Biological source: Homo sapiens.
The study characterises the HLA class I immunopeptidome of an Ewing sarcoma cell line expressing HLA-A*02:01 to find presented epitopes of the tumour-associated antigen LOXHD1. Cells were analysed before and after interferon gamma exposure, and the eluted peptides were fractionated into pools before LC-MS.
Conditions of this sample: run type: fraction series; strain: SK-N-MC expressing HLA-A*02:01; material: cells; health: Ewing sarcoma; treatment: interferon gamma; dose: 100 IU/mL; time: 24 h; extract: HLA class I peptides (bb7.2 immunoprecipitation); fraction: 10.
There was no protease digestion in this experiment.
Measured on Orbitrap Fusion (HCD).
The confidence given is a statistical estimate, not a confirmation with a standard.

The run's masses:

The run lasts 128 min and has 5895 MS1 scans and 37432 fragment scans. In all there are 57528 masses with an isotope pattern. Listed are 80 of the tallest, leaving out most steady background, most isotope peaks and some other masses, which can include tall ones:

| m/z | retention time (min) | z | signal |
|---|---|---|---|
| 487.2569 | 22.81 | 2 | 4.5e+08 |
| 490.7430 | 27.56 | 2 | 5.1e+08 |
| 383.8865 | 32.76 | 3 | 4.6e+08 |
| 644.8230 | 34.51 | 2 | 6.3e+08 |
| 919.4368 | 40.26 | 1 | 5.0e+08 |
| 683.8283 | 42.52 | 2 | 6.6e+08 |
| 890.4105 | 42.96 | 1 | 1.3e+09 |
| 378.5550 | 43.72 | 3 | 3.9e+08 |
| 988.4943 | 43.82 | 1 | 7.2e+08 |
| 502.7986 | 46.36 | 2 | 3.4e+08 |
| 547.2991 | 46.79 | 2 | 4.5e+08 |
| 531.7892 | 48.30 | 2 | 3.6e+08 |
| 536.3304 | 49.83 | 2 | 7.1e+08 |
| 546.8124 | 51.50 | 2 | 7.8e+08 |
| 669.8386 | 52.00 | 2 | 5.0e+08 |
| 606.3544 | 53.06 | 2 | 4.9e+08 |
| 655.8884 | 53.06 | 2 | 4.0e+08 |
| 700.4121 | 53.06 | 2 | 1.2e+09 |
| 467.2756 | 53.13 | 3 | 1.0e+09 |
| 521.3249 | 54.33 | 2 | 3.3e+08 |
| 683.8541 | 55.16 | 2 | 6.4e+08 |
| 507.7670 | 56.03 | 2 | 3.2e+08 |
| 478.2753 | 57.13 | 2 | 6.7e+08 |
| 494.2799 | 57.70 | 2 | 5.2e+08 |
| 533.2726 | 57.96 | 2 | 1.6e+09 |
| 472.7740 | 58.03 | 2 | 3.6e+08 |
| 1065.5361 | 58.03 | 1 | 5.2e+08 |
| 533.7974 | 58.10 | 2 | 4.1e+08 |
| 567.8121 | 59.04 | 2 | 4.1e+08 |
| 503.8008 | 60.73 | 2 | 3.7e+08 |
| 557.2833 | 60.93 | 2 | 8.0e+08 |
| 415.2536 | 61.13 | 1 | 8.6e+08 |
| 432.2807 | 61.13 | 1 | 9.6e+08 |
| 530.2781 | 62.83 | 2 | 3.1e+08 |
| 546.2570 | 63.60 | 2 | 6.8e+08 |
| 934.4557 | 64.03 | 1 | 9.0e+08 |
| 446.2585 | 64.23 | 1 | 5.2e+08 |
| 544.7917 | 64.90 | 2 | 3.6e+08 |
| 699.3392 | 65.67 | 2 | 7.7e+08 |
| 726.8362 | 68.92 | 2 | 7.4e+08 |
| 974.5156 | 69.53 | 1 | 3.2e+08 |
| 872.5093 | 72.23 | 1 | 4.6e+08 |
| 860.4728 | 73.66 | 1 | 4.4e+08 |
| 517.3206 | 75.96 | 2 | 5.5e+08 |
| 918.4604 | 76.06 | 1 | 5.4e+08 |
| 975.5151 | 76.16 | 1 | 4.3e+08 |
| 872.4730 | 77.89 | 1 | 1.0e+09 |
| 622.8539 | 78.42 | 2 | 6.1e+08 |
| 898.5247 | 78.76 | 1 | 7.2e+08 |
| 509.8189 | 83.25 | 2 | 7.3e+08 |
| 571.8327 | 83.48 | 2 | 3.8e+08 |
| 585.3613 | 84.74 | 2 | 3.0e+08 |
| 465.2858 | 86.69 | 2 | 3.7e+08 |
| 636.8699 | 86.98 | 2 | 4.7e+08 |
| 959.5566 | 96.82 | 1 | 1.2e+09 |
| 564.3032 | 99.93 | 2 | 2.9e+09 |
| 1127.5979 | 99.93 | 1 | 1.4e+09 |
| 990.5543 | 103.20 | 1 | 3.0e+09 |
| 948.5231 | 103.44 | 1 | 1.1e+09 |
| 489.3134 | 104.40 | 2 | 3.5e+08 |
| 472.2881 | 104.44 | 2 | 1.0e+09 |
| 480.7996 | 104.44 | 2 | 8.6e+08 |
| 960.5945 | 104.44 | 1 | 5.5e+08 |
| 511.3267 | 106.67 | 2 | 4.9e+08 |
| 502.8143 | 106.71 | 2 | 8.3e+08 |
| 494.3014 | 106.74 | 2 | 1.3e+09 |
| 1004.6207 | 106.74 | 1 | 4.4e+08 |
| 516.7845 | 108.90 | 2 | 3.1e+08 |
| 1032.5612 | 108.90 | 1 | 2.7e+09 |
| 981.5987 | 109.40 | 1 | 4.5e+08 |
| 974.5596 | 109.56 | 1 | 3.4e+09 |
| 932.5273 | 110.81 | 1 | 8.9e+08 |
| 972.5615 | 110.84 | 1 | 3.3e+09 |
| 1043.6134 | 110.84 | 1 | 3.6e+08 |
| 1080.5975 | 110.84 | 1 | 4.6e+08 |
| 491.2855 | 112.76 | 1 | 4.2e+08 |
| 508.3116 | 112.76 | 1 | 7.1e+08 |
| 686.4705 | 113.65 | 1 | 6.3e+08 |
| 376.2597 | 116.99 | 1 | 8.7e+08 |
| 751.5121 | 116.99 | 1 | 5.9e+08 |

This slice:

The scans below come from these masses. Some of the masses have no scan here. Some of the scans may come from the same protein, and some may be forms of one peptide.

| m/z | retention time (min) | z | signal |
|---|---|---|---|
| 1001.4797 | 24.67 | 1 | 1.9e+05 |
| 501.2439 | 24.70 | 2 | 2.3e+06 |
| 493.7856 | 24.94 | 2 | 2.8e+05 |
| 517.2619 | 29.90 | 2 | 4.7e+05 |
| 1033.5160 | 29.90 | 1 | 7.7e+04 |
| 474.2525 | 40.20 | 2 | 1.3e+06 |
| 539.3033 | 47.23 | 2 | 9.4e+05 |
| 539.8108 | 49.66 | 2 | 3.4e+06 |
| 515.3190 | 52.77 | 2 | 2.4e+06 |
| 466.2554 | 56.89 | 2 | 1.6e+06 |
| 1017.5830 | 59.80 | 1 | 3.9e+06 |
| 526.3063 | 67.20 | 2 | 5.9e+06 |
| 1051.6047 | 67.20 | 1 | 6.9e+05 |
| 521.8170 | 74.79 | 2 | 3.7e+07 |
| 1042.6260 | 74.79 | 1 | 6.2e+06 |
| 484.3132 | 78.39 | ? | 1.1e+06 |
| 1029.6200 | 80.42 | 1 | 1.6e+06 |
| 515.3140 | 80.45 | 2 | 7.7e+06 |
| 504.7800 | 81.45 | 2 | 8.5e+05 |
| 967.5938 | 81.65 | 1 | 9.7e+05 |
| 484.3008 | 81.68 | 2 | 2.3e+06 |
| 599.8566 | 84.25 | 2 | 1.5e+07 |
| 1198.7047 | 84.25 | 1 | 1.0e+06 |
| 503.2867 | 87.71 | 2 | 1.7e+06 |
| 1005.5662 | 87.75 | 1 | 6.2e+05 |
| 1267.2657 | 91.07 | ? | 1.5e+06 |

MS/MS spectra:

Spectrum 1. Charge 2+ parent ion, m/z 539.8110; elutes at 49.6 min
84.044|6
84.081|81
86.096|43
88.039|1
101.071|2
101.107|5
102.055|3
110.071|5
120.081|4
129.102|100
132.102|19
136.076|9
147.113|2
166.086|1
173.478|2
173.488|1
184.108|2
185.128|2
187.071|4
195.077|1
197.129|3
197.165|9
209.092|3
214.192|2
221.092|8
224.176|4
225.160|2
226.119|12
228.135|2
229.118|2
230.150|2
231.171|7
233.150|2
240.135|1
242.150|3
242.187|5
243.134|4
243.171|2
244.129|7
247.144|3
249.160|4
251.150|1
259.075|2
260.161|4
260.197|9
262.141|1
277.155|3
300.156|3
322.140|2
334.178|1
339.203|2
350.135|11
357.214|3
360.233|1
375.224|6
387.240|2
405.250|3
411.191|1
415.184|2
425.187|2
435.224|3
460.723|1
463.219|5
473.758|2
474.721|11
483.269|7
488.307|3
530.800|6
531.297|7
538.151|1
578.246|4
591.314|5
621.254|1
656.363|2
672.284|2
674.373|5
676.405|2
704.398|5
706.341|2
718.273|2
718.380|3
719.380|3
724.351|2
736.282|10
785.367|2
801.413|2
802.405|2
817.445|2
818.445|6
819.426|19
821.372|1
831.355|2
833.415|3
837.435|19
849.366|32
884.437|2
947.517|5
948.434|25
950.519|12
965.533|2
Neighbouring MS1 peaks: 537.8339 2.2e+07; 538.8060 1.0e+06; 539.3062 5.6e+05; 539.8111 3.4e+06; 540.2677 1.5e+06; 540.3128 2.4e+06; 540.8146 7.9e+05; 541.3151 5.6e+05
Identified fragments:
imm(E-H2O)	84.044
imm(K-NH3)	84.081
imm(L/I)	86.096
imm(D)	88.039
a1	101.107
imm(E)	102.055
y1	132.102
imm(Y)	136.076
a2	214.192
b2-H2O	224.176
b2-NH3	225.160
b2	242.187
y2-NH3	243.171
y2	260.197
int. GEI	300.156
int. LYG	334.178
int. YGE	350.135
y3-H2O	357.214
y3	375.224
b3-H2O	387.240
b3	405.250
int. GEID	415.184
int. LYGE	463.219
y4	488.307
precursor-NH3²⁺	531.297
b5	591.314
y6-H2O	656.363
y6	674.373
a6	676.405
b6	704.398
b7-H2O	801.413
b7-NH3	802.405
b7	819.426
y7	837.435
b8	947.517
y8	950.519
Plausible peptides:
- KLYGEIDKL	0.99

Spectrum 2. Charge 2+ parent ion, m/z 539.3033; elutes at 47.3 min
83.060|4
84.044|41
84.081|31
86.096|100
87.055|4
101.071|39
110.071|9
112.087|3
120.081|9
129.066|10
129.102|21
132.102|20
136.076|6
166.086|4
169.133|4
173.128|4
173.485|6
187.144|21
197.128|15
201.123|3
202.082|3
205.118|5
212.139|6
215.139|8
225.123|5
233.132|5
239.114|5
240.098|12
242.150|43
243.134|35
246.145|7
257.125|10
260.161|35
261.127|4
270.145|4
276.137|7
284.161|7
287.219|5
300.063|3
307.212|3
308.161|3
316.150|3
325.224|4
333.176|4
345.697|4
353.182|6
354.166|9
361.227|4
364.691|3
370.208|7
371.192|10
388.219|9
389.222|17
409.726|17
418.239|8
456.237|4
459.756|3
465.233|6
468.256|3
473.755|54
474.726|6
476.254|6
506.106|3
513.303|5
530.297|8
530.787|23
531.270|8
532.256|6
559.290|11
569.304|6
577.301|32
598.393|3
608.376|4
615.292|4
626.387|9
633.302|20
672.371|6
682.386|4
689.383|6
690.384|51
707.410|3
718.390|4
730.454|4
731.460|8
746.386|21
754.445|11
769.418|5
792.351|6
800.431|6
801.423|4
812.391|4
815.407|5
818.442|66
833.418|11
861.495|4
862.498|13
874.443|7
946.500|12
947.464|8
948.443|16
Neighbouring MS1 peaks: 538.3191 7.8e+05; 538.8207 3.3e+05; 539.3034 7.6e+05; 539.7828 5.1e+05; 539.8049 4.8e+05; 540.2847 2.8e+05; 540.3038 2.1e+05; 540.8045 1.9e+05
Identified fragments:
imm(Q-NH3)	84.044
imm(K-NH3)	84.081
imm(L/I)	86.096
imm(Q)	101.071
y1	132.102
int. IS-CO	173.128
int. TL-CO	187.144
int. TL-H2O	197.128
int. IS	201.123
b2-CH4SO	212.139
int. TL	215.139
int. M[+15.9949]I-CO	233.132
y2-H2O	242.150
y2-NH3	243.134
int. QQ	257.125
y2	260.161
int. M[+15.9949]I	261.127
b2	276.137
b3-CH4SO	325.224
b6²⁺	345.697
a3	361.227
y3-H2O	370.208
y3-NH3	371.192
y3	388.219
b3	389.222
b7²⁺	409.726
b8²⁺	473.755
b4	476.254
b5-CH4SO	513.303
precursor-H2O²⁺	530.297
precursor-NH3²⁺	530.787
b5-H2O	559.290
b5	577.301
b6-CH4SO	626.387
b6-H2O	672.371
y6	689.383
b6	690.384
b7-CH4SO	754.445
b7-H2O	800.431
b7-NH3	801.423
b7	818.442
b8	946.500
Plausible peptides:
- KM[+15.9949]ISTLQQL	0.99
Probably mixed in: RM[+15.9949]VETLSNL, charge 2, m/z 539.78; its peaks: y2 246.145, y3 333.176, b4 532.256, b5 633.302, b6 746.386, b7 833.418, b8 947.464

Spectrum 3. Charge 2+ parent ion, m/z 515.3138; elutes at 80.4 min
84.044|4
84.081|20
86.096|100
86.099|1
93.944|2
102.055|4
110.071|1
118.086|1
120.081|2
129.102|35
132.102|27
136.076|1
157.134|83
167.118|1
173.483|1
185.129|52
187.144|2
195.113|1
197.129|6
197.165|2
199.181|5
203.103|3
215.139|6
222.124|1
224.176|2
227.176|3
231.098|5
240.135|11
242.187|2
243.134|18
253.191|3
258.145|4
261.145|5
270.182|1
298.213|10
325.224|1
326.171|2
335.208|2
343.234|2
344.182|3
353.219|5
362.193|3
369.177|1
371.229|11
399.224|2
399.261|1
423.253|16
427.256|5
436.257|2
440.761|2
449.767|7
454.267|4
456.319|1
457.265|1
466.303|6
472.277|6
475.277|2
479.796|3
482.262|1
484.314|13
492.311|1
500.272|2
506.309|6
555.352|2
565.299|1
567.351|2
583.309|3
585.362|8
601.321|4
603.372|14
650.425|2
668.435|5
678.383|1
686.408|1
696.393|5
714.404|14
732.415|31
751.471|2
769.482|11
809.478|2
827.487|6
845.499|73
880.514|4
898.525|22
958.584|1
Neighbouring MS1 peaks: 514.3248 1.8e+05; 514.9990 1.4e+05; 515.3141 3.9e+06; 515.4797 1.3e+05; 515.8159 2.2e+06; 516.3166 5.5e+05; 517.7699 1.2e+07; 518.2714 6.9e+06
Identified fragments:
imm(E-H2O)	84.044
imm(K-NH3)	84.081
imm(L/I)	86.096
imm(E)	102.055
y1	132.102
a2	157.134
b2-H2O	167.118
b2	185.129
int. LT-CO	187.144
int. LT-H2O	197.129
int. LL-CO	199.181
int. TE-CO	203.103
int. LT	215.139
int. LL	227.176
int. TE	231.098
int. EK-H2O	240.135
int. KL	242.187
y2-H2O	243.134
int. EK	258.145
y2	261.145
b3	298.213
int. KLT-H2O	325.224
int. KLT	343.234
y3-H2O	344.182
int. LEK-H2O	353.219
y3	362.193
int. LEK	371.229
a4	399.261
y7²⁺	423.253
b4	427.256
b8-H2O²⁺	440.761
b8²⁺	449.767
y4-H2O	457.265
int. EKLT	472.277
y4	475.277
y8²⁺	479.796
int. LLEK	484.314
precursor-H2O²⁺	506.309
b5	555.352
y5-H2O	585.362
y5	603.372
b6-H2O	650.425
b6	668.435
y6-H2O	714.404
y6	732.415
b7-H2O	751.471
b7	769.482
y7-H2O	827.487
y7	845.499
b8-H2O	880.514
b8	898.525
y8	958.584
Plausible peptides:
- ALLEKLTEL	0.99

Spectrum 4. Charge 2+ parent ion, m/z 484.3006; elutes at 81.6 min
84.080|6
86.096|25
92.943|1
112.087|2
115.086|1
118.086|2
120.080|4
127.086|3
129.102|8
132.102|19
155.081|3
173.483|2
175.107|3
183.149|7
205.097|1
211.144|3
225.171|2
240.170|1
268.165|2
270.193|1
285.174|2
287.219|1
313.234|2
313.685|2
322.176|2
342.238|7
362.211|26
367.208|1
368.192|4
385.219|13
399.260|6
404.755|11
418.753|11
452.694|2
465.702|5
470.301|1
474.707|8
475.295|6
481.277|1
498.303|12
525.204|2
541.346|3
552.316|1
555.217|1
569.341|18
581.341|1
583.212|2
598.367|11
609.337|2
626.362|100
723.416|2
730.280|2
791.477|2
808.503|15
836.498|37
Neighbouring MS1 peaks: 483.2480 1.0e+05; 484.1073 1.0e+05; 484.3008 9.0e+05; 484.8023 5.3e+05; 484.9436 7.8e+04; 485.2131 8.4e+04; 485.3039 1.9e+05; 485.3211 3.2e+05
Identified fragments:
imm(L/I)	86.096
imm(R-NH3)	112.087
int. GP-CO	127.086
y1	132.102
int. GP	155.081
int. PL-CO	183.149
int. PL	211.144
int. GPL	268.165
b2	270.193
b5²⁺	285.174
b6²⁺	313.685
y3	342.238
b7²⁺	362.211
b3-H2O	367.208
b3-NH3	368.192
b3	385.219
y4	399.260
b8²⁺	418.753
y5	470.301
precursor-H2O²⁺	475.295
b4-NH3	481.277
b4	498.303
a5	541.346
b5-NH3	552.316
b5	569.341
a6	598.367
b6-NH3	609.337
b6	626.362
b7	723.416
a8	808.503
b8	836.498
Plausible peptides:
- RLDLAGPLL	0.95

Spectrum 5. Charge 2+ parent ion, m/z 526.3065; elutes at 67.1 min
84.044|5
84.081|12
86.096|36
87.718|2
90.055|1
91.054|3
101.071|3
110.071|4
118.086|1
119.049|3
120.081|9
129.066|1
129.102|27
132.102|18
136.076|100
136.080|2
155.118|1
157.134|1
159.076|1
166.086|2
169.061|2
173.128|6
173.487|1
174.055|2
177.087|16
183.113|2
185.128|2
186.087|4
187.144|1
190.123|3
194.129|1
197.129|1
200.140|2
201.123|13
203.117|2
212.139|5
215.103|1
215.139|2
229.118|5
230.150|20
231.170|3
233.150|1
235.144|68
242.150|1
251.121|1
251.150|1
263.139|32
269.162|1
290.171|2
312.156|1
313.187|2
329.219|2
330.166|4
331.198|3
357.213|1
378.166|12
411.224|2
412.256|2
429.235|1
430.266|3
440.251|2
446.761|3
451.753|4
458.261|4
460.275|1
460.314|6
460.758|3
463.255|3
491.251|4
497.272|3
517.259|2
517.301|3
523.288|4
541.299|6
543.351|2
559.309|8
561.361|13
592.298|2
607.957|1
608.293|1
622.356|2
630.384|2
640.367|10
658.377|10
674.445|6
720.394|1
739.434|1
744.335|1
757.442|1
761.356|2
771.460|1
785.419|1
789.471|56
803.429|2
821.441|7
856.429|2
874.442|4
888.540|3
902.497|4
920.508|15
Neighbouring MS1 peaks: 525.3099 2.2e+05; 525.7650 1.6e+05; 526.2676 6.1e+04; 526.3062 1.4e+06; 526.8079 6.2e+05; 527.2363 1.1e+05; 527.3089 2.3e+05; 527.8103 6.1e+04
Identified fragments:
imm(K-NH3)	84.081
imm(L/I)	86.096
y1	132.102
imm(Y)	136.076
int. TV-CO	173.128
int. TV-H2O	183.113
int. IT-CO	187.144
int. IT-H2O	197.129
int. TV	201.123
int. TK-H2O	212.139
int. VD	215.103
int. IT	215.139
int. DI	229.118
int. TK	230.150
y2	231.170
a2	235.144
b2	263.139
int. DIT-H2O	312.156
int. TKT-H2O	313.187
int. KTV	329.219
int. DIT	330.166
int. TKT	331.198
b3	378.166
b7²⁺	411.224
int. VDIT	429.235
int. TKTV	430.266
b8-H2O²⁺	451.753
int. DITK	458.261
y4	460.314
b8²⁺	460.758
a4	463.255
b4	491.251
precursor-H2O²⁺	517.301
y5-H2O	543.351
y5	561.361
b5	592.298
y6	674.445
b6	720.394
y7-H2O	771.460
y7	789.471
b7-H2O	803.429
b7	821.441
y8	888.540
b8-H2O	902.497
b8	920.508
Plausible peptides:
- YVDITKTVI	0.99

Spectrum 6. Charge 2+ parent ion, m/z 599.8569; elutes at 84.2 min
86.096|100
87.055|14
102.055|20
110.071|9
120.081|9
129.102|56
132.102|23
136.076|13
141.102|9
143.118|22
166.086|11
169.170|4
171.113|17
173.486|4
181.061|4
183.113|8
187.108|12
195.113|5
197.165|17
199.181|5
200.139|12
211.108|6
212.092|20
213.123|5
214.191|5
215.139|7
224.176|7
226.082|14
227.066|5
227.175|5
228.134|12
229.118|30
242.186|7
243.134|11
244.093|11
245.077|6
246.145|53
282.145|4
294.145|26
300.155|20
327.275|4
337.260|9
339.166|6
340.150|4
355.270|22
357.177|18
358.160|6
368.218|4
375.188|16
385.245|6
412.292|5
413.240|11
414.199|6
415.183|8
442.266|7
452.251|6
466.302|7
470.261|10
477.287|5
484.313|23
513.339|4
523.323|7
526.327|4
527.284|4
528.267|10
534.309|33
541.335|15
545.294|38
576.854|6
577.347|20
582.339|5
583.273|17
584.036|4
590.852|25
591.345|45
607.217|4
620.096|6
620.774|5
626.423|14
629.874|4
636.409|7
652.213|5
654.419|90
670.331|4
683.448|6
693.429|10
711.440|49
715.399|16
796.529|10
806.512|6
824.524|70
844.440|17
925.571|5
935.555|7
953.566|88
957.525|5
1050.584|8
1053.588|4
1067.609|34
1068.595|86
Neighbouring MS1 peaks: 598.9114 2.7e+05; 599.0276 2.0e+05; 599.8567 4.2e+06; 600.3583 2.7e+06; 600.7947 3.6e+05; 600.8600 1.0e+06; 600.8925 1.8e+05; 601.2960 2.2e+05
Identified fragments:
imm(L/I)	86.096
imm(N)	87.055
imm(E)	102.055
y1	132.102
int. GI-CO	143.118
int. GI	171.113
int. LL-CO	199.181
a2	214.191
int. LE-CO	215.139
b2-H2O	224.176
int. EN-H2O	226.082
int. LL	227.175
y2-H2O	228.134
y2-NH3	229.118
b2	242.186
int. LE	243.134
int. EN	244.093
y2	246.145
int. LEG-H2O	282.145
int. LEG	300.155
a3	327.275
b3-H2O	337.260
b3	355.270
y3-H2O	357.177
y3-NH3	358.160
y3	375.188
int. LLEG	413.240
int. GLEN	414.199
b4-H2O	466.302
y4-H2O	470.261
b9²⁺	477.287
b4	484.313
a5	513.339
b5-H2O	523.323
y5-H2O	527.284
y5-NH3	528.267
b10²⁺	534.309
b5	541.335
y5	545.294
precursor-H2O²⁺	590.852
precursor-NH3²⁺	591.345
a6	626.423
b6-H2O	636.409
b6	654.419
a7	683.448
b7-H2O	693.429
b7	711.440
y7	715.399
a8	796.529
b8-H2O	806.512
b8	824.524
y8	844.440
a9	925.571
b9-H2O	935.555
b9	953.566
y9	957.525
b10-NH3	1050.584
y10-NH3	1053.588
b10	1067.609
Plausible peptides:
- KLLEGIGLENL	0.99

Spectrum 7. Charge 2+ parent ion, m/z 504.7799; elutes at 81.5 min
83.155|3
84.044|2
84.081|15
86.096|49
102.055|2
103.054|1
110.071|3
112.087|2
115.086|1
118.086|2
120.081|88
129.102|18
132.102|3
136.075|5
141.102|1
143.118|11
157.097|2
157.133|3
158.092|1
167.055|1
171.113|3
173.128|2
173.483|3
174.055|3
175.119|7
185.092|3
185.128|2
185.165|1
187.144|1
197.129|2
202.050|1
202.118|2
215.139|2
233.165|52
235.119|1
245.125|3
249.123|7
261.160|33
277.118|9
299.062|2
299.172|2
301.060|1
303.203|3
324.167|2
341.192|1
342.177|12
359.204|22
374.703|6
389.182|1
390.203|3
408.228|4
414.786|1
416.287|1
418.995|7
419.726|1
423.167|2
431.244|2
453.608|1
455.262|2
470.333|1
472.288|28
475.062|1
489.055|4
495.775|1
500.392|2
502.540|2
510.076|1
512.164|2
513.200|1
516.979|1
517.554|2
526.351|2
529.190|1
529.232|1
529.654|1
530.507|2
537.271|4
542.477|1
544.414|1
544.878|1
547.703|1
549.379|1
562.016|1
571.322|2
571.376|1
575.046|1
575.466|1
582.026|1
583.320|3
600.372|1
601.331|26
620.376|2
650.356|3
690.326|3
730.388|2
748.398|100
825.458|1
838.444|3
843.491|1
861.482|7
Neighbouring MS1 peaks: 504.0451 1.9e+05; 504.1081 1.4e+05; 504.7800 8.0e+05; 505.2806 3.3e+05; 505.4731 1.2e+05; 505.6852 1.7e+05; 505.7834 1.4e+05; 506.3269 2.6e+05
Identified fragments:
imm(E-H2O)	84.044
imm(L/I)	86.096
imm(E)	102.055
imm(R-NH3)	112.087
imm(F)	120.081
int. PS-CO	157.097
y1-NH3	158.092
y1	175.119
int. PS	185.092
a2	233.165
y2-NH3	245.125
int. FE-CO	249.123
b2	261.160
int. FE	277.118
y3-H2O	341.192
y3-NH3	342.177
y3	359.204
y6²⁺	374.703
int. LFE	390.203
b3	408.228
y7²⁺	431.244
y4-NH3	455.262
y4	472.288
precursor-H2O²⁺	495.775
b4	537.271
y5-H2O	583.320
y5	601.331
b5	650.356
y6-H2O	730.388
y6	748.398
y7	861.482
Plausible peptides:
- FLFELPSR	0.95

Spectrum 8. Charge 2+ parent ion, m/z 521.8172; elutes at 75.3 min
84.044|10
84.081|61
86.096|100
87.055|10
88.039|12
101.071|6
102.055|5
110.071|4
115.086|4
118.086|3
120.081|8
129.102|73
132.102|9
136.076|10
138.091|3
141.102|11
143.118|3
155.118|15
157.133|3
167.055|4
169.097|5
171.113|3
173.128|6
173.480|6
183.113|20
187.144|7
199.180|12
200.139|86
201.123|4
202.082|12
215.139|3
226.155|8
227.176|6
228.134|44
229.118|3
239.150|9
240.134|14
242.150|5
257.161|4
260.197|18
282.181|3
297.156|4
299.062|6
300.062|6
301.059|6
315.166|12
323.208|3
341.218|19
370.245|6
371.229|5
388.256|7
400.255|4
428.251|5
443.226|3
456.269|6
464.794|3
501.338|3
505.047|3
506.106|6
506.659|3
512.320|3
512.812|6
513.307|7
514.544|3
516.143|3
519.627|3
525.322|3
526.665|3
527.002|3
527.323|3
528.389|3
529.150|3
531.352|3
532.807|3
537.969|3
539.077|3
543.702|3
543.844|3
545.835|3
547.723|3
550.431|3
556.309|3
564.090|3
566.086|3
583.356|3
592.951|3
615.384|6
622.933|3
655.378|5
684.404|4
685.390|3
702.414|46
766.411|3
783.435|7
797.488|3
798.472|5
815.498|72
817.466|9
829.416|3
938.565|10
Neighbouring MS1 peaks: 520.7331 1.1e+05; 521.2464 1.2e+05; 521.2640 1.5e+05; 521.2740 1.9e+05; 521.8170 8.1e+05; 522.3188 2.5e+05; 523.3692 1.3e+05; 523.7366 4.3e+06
Identified fragments:
imm(Q-NH3)	84.044
imm(K-NH3)	84.081
imm(L/I)	86.096
a1	87.055
imm(Q)	101.071
y1	132.102
int. LS-CO	173.128
int. LS-H2O	183.113
int. LL-CO	199.180
a2	200.139
int. LS	201.123
int. SN	202.082
int. LL	227.176
b2	228.134
int. IQ	242.150
int. QK	257.161
y2	260.197
int. LSN-H2O	297.156
int. LSN	315.166
b3-H2O	323.208
b3	341.218
y3-H2O	370.245
y3-NH3	371.229
y3	388.256
a4	400.255
b4	428.251
int. SNIQ	443.226
b8²⁺	456.269
y8²⁺	464.794
y4	501.338
precursor-H2O²⁺	512.812
precursor-NH3²⁺	513.307
y5	615.384
b6	655.378
y6-H2O	684.404
y6-NH3	685.390
y6	702.414
b7-NH3	766.411
b7	783.435
y7-H2O	797.488
y7-NH3	798.472
y7	815.498
Plausible peptides:
- NLLSNIQKL	0.99

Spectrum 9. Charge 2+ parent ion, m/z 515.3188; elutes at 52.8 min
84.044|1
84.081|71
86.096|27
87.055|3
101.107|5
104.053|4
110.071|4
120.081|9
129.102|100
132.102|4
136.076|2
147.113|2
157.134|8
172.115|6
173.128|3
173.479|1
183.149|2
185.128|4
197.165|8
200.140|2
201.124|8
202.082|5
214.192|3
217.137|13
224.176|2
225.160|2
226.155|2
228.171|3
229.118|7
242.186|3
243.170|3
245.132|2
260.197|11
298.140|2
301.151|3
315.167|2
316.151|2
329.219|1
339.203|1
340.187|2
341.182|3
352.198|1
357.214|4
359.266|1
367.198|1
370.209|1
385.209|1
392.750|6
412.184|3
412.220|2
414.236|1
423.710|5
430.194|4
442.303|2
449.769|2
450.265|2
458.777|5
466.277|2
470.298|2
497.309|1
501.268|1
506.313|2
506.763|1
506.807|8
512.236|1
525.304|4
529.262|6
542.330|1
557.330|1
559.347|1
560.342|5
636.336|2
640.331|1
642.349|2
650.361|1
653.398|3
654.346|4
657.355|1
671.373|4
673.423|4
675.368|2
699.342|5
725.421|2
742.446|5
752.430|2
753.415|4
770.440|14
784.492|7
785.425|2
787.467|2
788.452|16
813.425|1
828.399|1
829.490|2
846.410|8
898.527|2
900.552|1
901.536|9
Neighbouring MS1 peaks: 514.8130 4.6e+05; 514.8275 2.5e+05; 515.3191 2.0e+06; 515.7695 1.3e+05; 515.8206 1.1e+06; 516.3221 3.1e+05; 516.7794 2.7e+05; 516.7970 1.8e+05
Identified fragments:
imm(K-NH3)	84.081
imm(L/I)	86.096
imm(N)	87.055
a1	101.107
y1	132.102
a2	214.192
b2-H2O	224.176
b2-NH3	225.160
b2	242.186
y2-NH3	243.170
y2	260.197
int. DIS-H2O	298.140
int. SNV	301.151
int. ISN	315.167
int. DIS	316.151
a3	329.219
b3-H2O	339.203
b3-NH3	340.187
b3	357.214
y3	359.266
int. ISNV	414.236
int. DISN	430.194
a4	442.303
b8²⁺	449.769
b4	470.298
precursor-H2O²⁺	506.313
precursor-NH3²⁺	506.807
y5-H2O	542.330
b5	557.330
y5	560.342
b6-NH3	654.346
b6	671.373
y6	673.423
a7	742.446
b7-H2O	752.430
b7-NH3	753.415
b7	770.440
y7	788.452
y8	901.536
Plausible peptides:
- KIDISNVKI	0.99

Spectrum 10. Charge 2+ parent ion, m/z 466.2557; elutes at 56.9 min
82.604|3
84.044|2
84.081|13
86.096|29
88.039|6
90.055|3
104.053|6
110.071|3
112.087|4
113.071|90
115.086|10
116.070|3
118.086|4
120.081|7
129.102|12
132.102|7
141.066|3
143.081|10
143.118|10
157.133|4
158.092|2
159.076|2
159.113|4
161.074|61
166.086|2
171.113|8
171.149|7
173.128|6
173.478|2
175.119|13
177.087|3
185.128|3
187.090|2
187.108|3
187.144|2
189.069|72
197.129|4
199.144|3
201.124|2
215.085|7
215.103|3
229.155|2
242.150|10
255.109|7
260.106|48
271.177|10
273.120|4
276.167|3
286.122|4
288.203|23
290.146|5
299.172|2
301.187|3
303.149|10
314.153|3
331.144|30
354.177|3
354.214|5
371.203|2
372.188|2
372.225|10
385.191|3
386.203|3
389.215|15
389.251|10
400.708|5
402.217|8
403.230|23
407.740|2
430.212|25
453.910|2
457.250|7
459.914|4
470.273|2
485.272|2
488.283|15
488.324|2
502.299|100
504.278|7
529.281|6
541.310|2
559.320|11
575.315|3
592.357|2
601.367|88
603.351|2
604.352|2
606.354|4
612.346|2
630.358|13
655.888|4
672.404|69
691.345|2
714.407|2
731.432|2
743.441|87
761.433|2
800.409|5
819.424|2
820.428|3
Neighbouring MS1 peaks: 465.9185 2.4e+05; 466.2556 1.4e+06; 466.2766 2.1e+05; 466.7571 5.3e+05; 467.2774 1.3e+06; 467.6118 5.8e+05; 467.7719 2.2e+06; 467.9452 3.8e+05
Identified fragments:
imm(L/I)	86.096
imm(D)	88.039
imm(M)	104.053
imm(R-NH3)	112.087
int. AA-CO	115.086
y1	132.102
int. AA	143.081
int. AV-CO	143.118
a2	161.074
int. AV	171.113
int. VV-CO	171.149
int. VD-CO	187.108
b2	189.069
int. VV	199.144
int. VD	215.103
int. AAV	242.150
b3	260.106
y2-NH3	271.177
y2	288.203
y5²⁺	301.187
a4	303.149
b4	331.144
int. VDR	371.203
y7²⁺	372.225
y3-NH3	386.203
b8²⁺	400.708
a5	402.217
y3	403.230
b5	430.212
precursor-H2O²⁺	457.250
int. VVDR	470.273
y4-NH3	485.272
y4	502.299
b6	529.281
y5	601.367
y6	672.404
y7	743.441
b8	800.409
Plausible peptides:
- GMAAVVDRI	0.99
Probably mixed in: KLFVDTDADTRL, charge 3, m/z 465.25; its peaks: y3 389.251, b4 488.324, y4 504.278, y5 575.315, b5 603.351, b7 819.424

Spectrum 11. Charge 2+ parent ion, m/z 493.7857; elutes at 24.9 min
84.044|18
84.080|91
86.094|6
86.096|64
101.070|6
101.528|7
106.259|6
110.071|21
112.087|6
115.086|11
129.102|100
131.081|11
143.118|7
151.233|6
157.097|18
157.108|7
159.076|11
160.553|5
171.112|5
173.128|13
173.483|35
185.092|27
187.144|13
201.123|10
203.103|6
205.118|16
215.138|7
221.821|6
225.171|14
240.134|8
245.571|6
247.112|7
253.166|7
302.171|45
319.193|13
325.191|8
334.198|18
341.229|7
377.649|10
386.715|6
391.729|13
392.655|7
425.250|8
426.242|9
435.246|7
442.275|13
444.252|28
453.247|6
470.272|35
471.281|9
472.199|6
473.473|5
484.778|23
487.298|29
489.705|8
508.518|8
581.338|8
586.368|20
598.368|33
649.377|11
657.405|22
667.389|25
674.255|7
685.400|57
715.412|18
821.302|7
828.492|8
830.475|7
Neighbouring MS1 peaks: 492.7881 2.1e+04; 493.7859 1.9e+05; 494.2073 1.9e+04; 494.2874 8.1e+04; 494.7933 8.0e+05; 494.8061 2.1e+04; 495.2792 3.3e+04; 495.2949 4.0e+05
Identified fragments:
imm(E-H2O)	84.044
imm(K-NH3)	84.080
imm(L/I)	86.096
imm(R-NH3)	112.087
y2	205.118
b2-NH3	253.166
y3	302.171
b6-H2O²⁺	334.198
b3	341.229
b7²⁺	391.729
b8-H2O²⁺	426.242
b8²⁺	435.246
a4	442.275
b4-NH3	453.247
b4	470.272
precursor-H2O²⁺	484.778
b5-NH3	581.338
b5	598.368
a6	657.405
b6-H2O	667.389
b6	685.400
Plausible peptides:
- RLAEKSPSV	0.99

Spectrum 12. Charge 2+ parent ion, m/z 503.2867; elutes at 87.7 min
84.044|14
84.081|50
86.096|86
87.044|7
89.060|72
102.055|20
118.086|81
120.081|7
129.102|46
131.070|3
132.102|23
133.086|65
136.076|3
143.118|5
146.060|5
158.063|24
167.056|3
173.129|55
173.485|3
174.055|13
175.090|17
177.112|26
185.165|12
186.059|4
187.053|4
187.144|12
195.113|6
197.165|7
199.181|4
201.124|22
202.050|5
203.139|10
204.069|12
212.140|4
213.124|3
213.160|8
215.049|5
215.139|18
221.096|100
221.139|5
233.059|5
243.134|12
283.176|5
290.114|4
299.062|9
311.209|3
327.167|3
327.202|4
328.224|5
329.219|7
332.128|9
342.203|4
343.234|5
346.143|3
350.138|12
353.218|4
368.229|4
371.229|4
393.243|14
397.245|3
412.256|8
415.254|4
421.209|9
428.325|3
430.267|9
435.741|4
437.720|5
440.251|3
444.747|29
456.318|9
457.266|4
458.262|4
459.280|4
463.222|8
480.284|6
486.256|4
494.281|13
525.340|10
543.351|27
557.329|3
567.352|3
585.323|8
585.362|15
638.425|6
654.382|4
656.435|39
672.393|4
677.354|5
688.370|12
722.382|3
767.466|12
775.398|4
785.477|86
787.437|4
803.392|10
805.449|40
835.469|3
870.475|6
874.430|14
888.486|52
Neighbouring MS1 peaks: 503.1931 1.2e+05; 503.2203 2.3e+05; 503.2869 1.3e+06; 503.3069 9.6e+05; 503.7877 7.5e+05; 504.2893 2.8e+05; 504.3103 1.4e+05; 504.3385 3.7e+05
Identified fragments:
imm(E-H2O)	84.044
imm(K-NH3)	84.081
imm(L/I)	86.096
imm(E)	102.055
y1	118.086
a2	173.129
int. TL-CO	187.144
b2	201.124
int. EC-H2O	215.049
int. TL	215.139
y2	221.096
int. EC	233.059
int. LE	243.134
b3-H2O	311.209
int. TLL	328.224
b3	329.219
y3-H2O	332.128
int. LKT	343.234
int. LEC	346.143
y3	350.138
b7²⁺	393.243
b4-H2O	412.256
b4	430.267
b8-H2O²⁺	435.741
b8²⁺	444.747
int. LKTL	456.318
int. TLLE	457.266
y4	463.222
precursor-H2O²⁺	494.281
b5-H2O	525.340
b5	543.351
b6-H2O	638.425
b6	656.435
y6	677.354
b7-H2O	767.466
b7	785.477
y7-H2O	787.437
y7	805.449
b8-H2O	870.475
b8	888.486
Plausible peptides:
- SLKTLLECV	0.99

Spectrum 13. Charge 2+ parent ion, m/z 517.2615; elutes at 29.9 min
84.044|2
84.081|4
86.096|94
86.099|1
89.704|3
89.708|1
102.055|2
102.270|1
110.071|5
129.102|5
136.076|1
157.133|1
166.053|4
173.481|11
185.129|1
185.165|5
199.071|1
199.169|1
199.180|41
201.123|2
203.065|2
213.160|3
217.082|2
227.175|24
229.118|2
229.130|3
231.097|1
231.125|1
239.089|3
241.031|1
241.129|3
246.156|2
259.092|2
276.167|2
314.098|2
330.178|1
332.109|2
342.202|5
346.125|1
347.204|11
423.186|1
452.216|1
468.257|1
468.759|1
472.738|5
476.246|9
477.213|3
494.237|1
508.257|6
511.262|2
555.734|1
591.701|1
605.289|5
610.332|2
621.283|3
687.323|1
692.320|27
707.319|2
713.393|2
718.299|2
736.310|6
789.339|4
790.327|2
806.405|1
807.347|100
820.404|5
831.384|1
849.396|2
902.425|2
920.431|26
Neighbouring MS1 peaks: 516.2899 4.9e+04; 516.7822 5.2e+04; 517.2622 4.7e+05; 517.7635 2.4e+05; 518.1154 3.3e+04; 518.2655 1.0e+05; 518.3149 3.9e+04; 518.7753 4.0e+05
Identified fragments:
imm(E-H2O)	84.044
imm(L/I)	86.096
imm(E)	102.055
int. SE-H2O	199.071
a2	199.180
int. LD-CO	201.123
int. DS	203.065
int. SE	217.082
b2	227.175
int. LD	229.118
y2-NH3	229.130
int. ET	231.097
y2	246.156
int. EE	259.092
int. DSE-H2O	314.098
y3-NH3	330.178
int. DSE	332.109
b3	342.202
int. SEE	346.125
y3	347.204
b8²⁺	472.738
y4	476.246
precursor-H2O²⁺	508.257
y5	605.289
b6	687.323
y6	692.320
y7-H2O	789.339
y7-NH3	790.327
y7	807.347
y8-H2O	902.425
y8	920.431
Plausible peptides:
- ILDSEETRA	0.99

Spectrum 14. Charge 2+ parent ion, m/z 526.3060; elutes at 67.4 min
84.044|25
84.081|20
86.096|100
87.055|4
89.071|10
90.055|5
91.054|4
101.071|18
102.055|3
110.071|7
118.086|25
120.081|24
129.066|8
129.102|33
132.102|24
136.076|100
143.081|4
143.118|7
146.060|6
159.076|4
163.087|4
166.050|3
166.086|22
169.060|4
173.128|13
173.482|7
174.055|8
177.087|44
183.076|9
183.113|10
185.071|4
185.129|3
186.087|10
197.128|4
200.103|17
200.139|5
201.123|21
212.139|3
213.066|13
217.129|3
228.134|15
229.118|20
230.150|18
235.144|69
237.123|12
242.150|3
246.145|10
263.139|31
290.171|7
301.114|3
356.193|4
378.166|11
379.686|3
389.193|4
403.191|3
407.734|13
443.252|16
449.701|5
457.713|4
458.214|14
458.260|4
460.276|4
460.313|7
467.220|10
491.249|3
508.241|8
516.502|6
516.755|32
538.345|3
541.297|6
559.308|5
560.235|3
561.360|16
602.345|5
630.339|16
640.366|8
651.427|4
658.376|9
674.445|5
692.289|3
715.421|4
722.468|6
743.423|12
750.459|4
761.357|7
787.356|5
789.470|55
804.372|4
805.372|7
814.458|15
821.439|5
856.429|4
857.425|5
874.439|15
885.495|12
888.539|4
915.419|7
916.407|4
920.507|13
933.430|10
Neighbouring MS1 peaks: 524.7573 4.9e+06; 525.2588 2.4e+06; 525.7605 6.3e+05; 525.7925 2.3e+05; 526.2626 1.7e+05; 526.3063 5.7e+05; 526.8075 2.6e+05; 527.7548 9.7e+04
The same precursor as scan 5 and at about the same time. Shared peaks include that scan's b7, b8, y1, y4, y5, y6, y7 and y8.
Identified fragments:
imm(K-NH3)	84.081
imm(L/I)	86.096
y1	132.102
imm(Y)	136.076
a2	235.144
b2	263.139
b3	378.166
int. DITK	458.260
y4	460.313
b4	491.249
y5	561.360
y6	674.445
y7	789.470
b7	821.439
y8	888.539
b8	920.507
Plausible peptides:
- YVDITKTVI	0.99

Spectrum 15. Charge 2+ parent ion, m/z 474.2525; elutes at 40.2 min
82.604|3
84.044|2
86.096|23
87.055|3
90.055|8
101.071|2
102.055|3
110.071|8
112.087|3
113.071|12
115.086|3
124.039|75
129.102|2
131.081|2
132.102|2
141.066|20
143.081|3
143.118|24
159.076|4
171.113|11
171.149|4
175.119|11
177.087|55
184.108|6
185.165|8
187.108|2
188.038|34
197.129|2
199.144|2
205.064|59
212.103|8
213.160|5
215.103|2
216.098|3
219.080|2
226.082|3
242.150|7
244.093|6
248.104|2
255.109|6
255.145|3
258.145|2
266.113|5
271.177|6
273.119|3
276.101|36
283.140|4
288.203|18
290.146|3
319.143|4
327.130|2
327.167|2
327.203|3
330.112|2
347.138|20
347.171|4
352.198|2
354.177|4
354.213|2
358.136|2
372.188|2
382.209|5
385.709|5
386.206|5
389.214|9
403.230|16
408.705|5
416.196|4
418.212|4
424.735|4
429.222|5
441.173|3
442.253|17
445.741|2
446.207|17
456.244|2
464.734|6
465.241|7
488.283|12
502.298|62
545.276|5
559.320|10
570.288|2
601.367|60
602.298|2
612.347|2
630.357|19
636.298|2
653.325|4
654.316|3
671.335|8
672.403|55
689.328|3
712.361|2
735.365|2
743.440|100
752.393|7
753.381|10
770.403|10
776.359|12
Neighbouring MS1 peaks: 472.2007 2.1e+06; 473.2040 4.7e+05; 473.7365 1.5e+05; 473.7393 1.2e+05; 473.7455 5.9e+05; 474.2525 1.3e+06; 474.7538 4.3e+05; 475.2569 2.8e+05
Compared with scan 10, the neutral mass is about 15.99 Da heavier. The peaks in common include that scan's y1, y2, y3, y4, y5, y6 and y7. Moved by the same mass: scan 10's b2 to 205.064, b3 to 276.101, b4 to 347.138, b5 to 446.207, b6 to 545.276.
Identified fragments:
imm(L/I)	86.096
imm(R-NH3)	112.087
int. AA-CO	115.086
y1	132.102
b2-CH4SO	141.066
int. AA	143.081
int. AV-CO	143.118
int. AV	171.113
int. VV-CO	171.149
int. VD-CO	187.108
int. VV	199.144
b2	205.064
b3-CH4SO	212.103
int. VD	215.103
int. M[+15.9949]A	219.080
int. AAV	242.150
a3	248.104
y2-NH3	271.177
b3	276.101
b4-CH4SO	283.140
y2	288.203
a4	319.143
b4	347.138
b5-CH4SO	382.209
y3-NH3	386.206
y3	403.230
b8²⁺	408.705
a5	418.212
precursor-CH4SO²⁺	442.253
y8²⁺	445.741
b5	446.207
y4	502.298
b6	545.276
y5	601.367
y6	672.403
y7	743.440
Plausible peptides:
- GM[+15.9949]AAVVDRI	0.99
Probably mixed in: VLNENTVSA, charge 2, m/z 473.75; its peaks: y1 90.055, y2 177.087, b2 213.160, b3 327.203, b4 456.244, b5 570.288, b6 671.335, b7 770.403

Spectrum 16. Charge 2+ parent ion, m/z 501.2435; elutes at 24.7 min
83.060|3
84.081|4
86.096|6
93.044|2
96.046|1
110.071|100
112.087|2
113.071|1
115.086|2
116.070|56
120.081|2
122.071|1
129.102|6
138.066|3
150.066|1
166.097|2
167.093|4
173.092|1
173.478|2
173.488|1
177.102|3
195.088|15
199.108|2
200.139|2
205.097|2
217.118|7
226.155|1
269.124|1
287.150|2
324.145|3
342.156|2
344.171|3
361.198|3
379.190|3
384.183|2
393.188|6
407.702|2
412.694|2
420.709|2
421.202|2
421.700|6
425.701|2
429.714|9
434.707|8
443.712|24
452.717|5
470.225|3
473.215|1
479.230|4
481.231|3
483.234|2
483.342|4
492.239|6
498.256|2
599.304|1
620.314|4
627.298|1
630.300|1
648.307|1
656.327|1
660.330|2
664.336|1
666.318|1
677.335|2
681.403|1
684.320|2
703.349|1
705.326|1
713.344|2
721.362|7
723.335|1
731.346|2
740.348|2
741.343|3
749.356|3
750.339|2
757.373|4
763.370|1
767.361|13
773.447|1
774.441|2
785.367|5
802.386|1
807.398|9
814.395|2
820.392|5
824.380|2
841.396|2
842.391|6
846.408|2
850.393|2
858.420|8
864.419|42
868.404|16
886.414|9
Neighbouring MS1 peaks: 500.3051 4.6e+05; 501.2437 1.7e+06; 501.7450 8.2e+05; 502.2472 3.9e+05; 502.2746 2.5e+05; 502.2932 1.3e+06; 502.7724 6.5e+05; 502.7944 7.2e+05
Identified fragments:
imm(H)	110.071
imm(R-NH3)	112.087
y1	116.070
imm(F)	120.081
a2	167.093
int. GF-CO	177.102
b2	195.088
y2-H2O	199.108
int. GF	205.097
y2	217.118
b3-H2O	324.145
b3	342.156
int. GFR	361.198
b7-H2O²⁺	384.183
b7²⁺	393.188
b8-H2O²⁺	434.707
b8²⁺	443.712
b4-NH3	481.231
precursor-H2O²⁺	492.239
b4	498.256
a5	599.304
b5	627.298
a6	656.327
y6	660.330
b6	684.320
a7	757.373
b7-H2O	767.361
b7	785.367
y7	807.398
y8-H2O	846.408
a8	858.420
y8	864.419
b8-H2O	868.404
b8	886.414
Plausible peptides:
- HGFREGTTP	0.99

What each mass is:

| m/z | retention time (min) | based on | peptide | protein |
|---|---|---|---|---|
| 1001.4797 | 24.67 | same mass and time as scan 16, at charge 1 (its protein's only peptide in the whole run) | HGFREGTTP | RPL37 (rests on one peptide) |
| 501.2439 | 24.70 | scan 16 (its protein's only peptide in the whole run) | HGFREGTTP | RPL37 (rests on one peptide) |
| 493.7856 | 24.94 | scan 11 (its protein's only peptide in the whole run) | RLAEKSPSV | REXO1 (rests on one peptide) |
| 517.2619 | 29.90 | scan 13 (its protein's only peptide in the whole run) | ILDSEETRA | DBN1 (rests on one peptide) |
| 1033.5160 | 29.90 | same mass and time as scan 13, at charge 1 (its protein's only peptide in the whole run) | ILDSEETRA | DBN1 (rests on one peptide) |
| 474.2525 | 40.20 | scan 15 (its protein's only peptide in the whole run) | GM[+15.9949]AAVVDRI | HK2 (rests on one peptide) |
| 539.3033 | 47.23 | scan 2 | KM[+15.9949]ISTLQQL | DZIP1L |
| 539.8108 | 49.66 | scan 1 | KLYGEIDKL | DZIP1L |
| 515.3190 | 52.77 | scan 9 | KIDISNVKI | RPL6 |
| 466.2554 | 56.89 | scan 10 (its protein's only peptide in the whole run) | GMAAVVDRI | HK2 (rests on one peptide) |
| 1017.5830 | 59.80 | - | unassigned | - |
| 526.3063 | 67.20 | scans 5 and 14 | YVDITKTVI | POLR2B |
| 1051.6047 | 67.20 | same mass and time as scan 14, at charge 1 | YVDITKTVI | POLR2B |
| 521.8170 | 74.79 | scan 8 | NLLSNIQKL | VPS51 |
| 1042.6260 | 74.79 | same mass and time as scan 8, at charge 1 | NLLSNIQKL | VPS51 |
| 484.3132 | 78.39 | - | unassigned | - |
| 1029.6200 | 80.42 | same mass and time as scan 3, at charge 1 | ALLEKLTEL | DNAJC13 |
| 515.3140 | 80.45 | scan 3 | ALLEKLTEL | DNAJC13 |
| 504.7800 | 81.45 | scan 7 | FLFELPSR | VPS51 |
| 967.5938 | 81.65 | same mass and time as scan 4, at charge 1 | RLDLAGPLL | POLR2B |
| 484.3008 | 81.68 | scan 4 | RLDLAGPLL | POLR2B |
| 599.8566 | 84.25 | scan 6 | KLLEGIGLENL | DNAJC13 |
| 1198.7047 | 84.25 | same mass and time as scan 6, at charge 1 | KLLEGIGLENL | DNAJC13 |
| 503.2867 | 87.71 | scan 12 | SLKTLLECV | VPS51 |
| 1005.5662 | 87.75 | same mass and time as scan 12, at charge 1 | SLKTLLECV | VPS51 |
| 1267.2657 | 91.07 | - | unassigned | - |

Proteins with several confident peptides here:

- Scans 1 and 2: 2 peptides of Cilium assembly protein DZIP1L (DZIP1L, Q8IYY4). These scans cover residues 148-156 and 262-270 of its 767 residues.
- Scans 3 and 6: 2 peptides of DnaJ homolog subfamily C member 13 (DNAJC13, O75165). These scans cover residues 2005-2013 and 2139-2149 of its 2243 residues.
- Scans 4, 5 and 14: 2 peptides of DNA-directed RNA polymerase II subunit RPB2 (POLR2B, P30876). These scans cover residues 125-133 and 392-400 of its 1174 residues.
- Scans 7, 8 and 12: 3 peptides of Vacuolar protein sorting-associated protein 51 homolog (VPS51, Q9UID3). These scans cover residues 179-186, 673-681 and 707-715 of its 782 residues.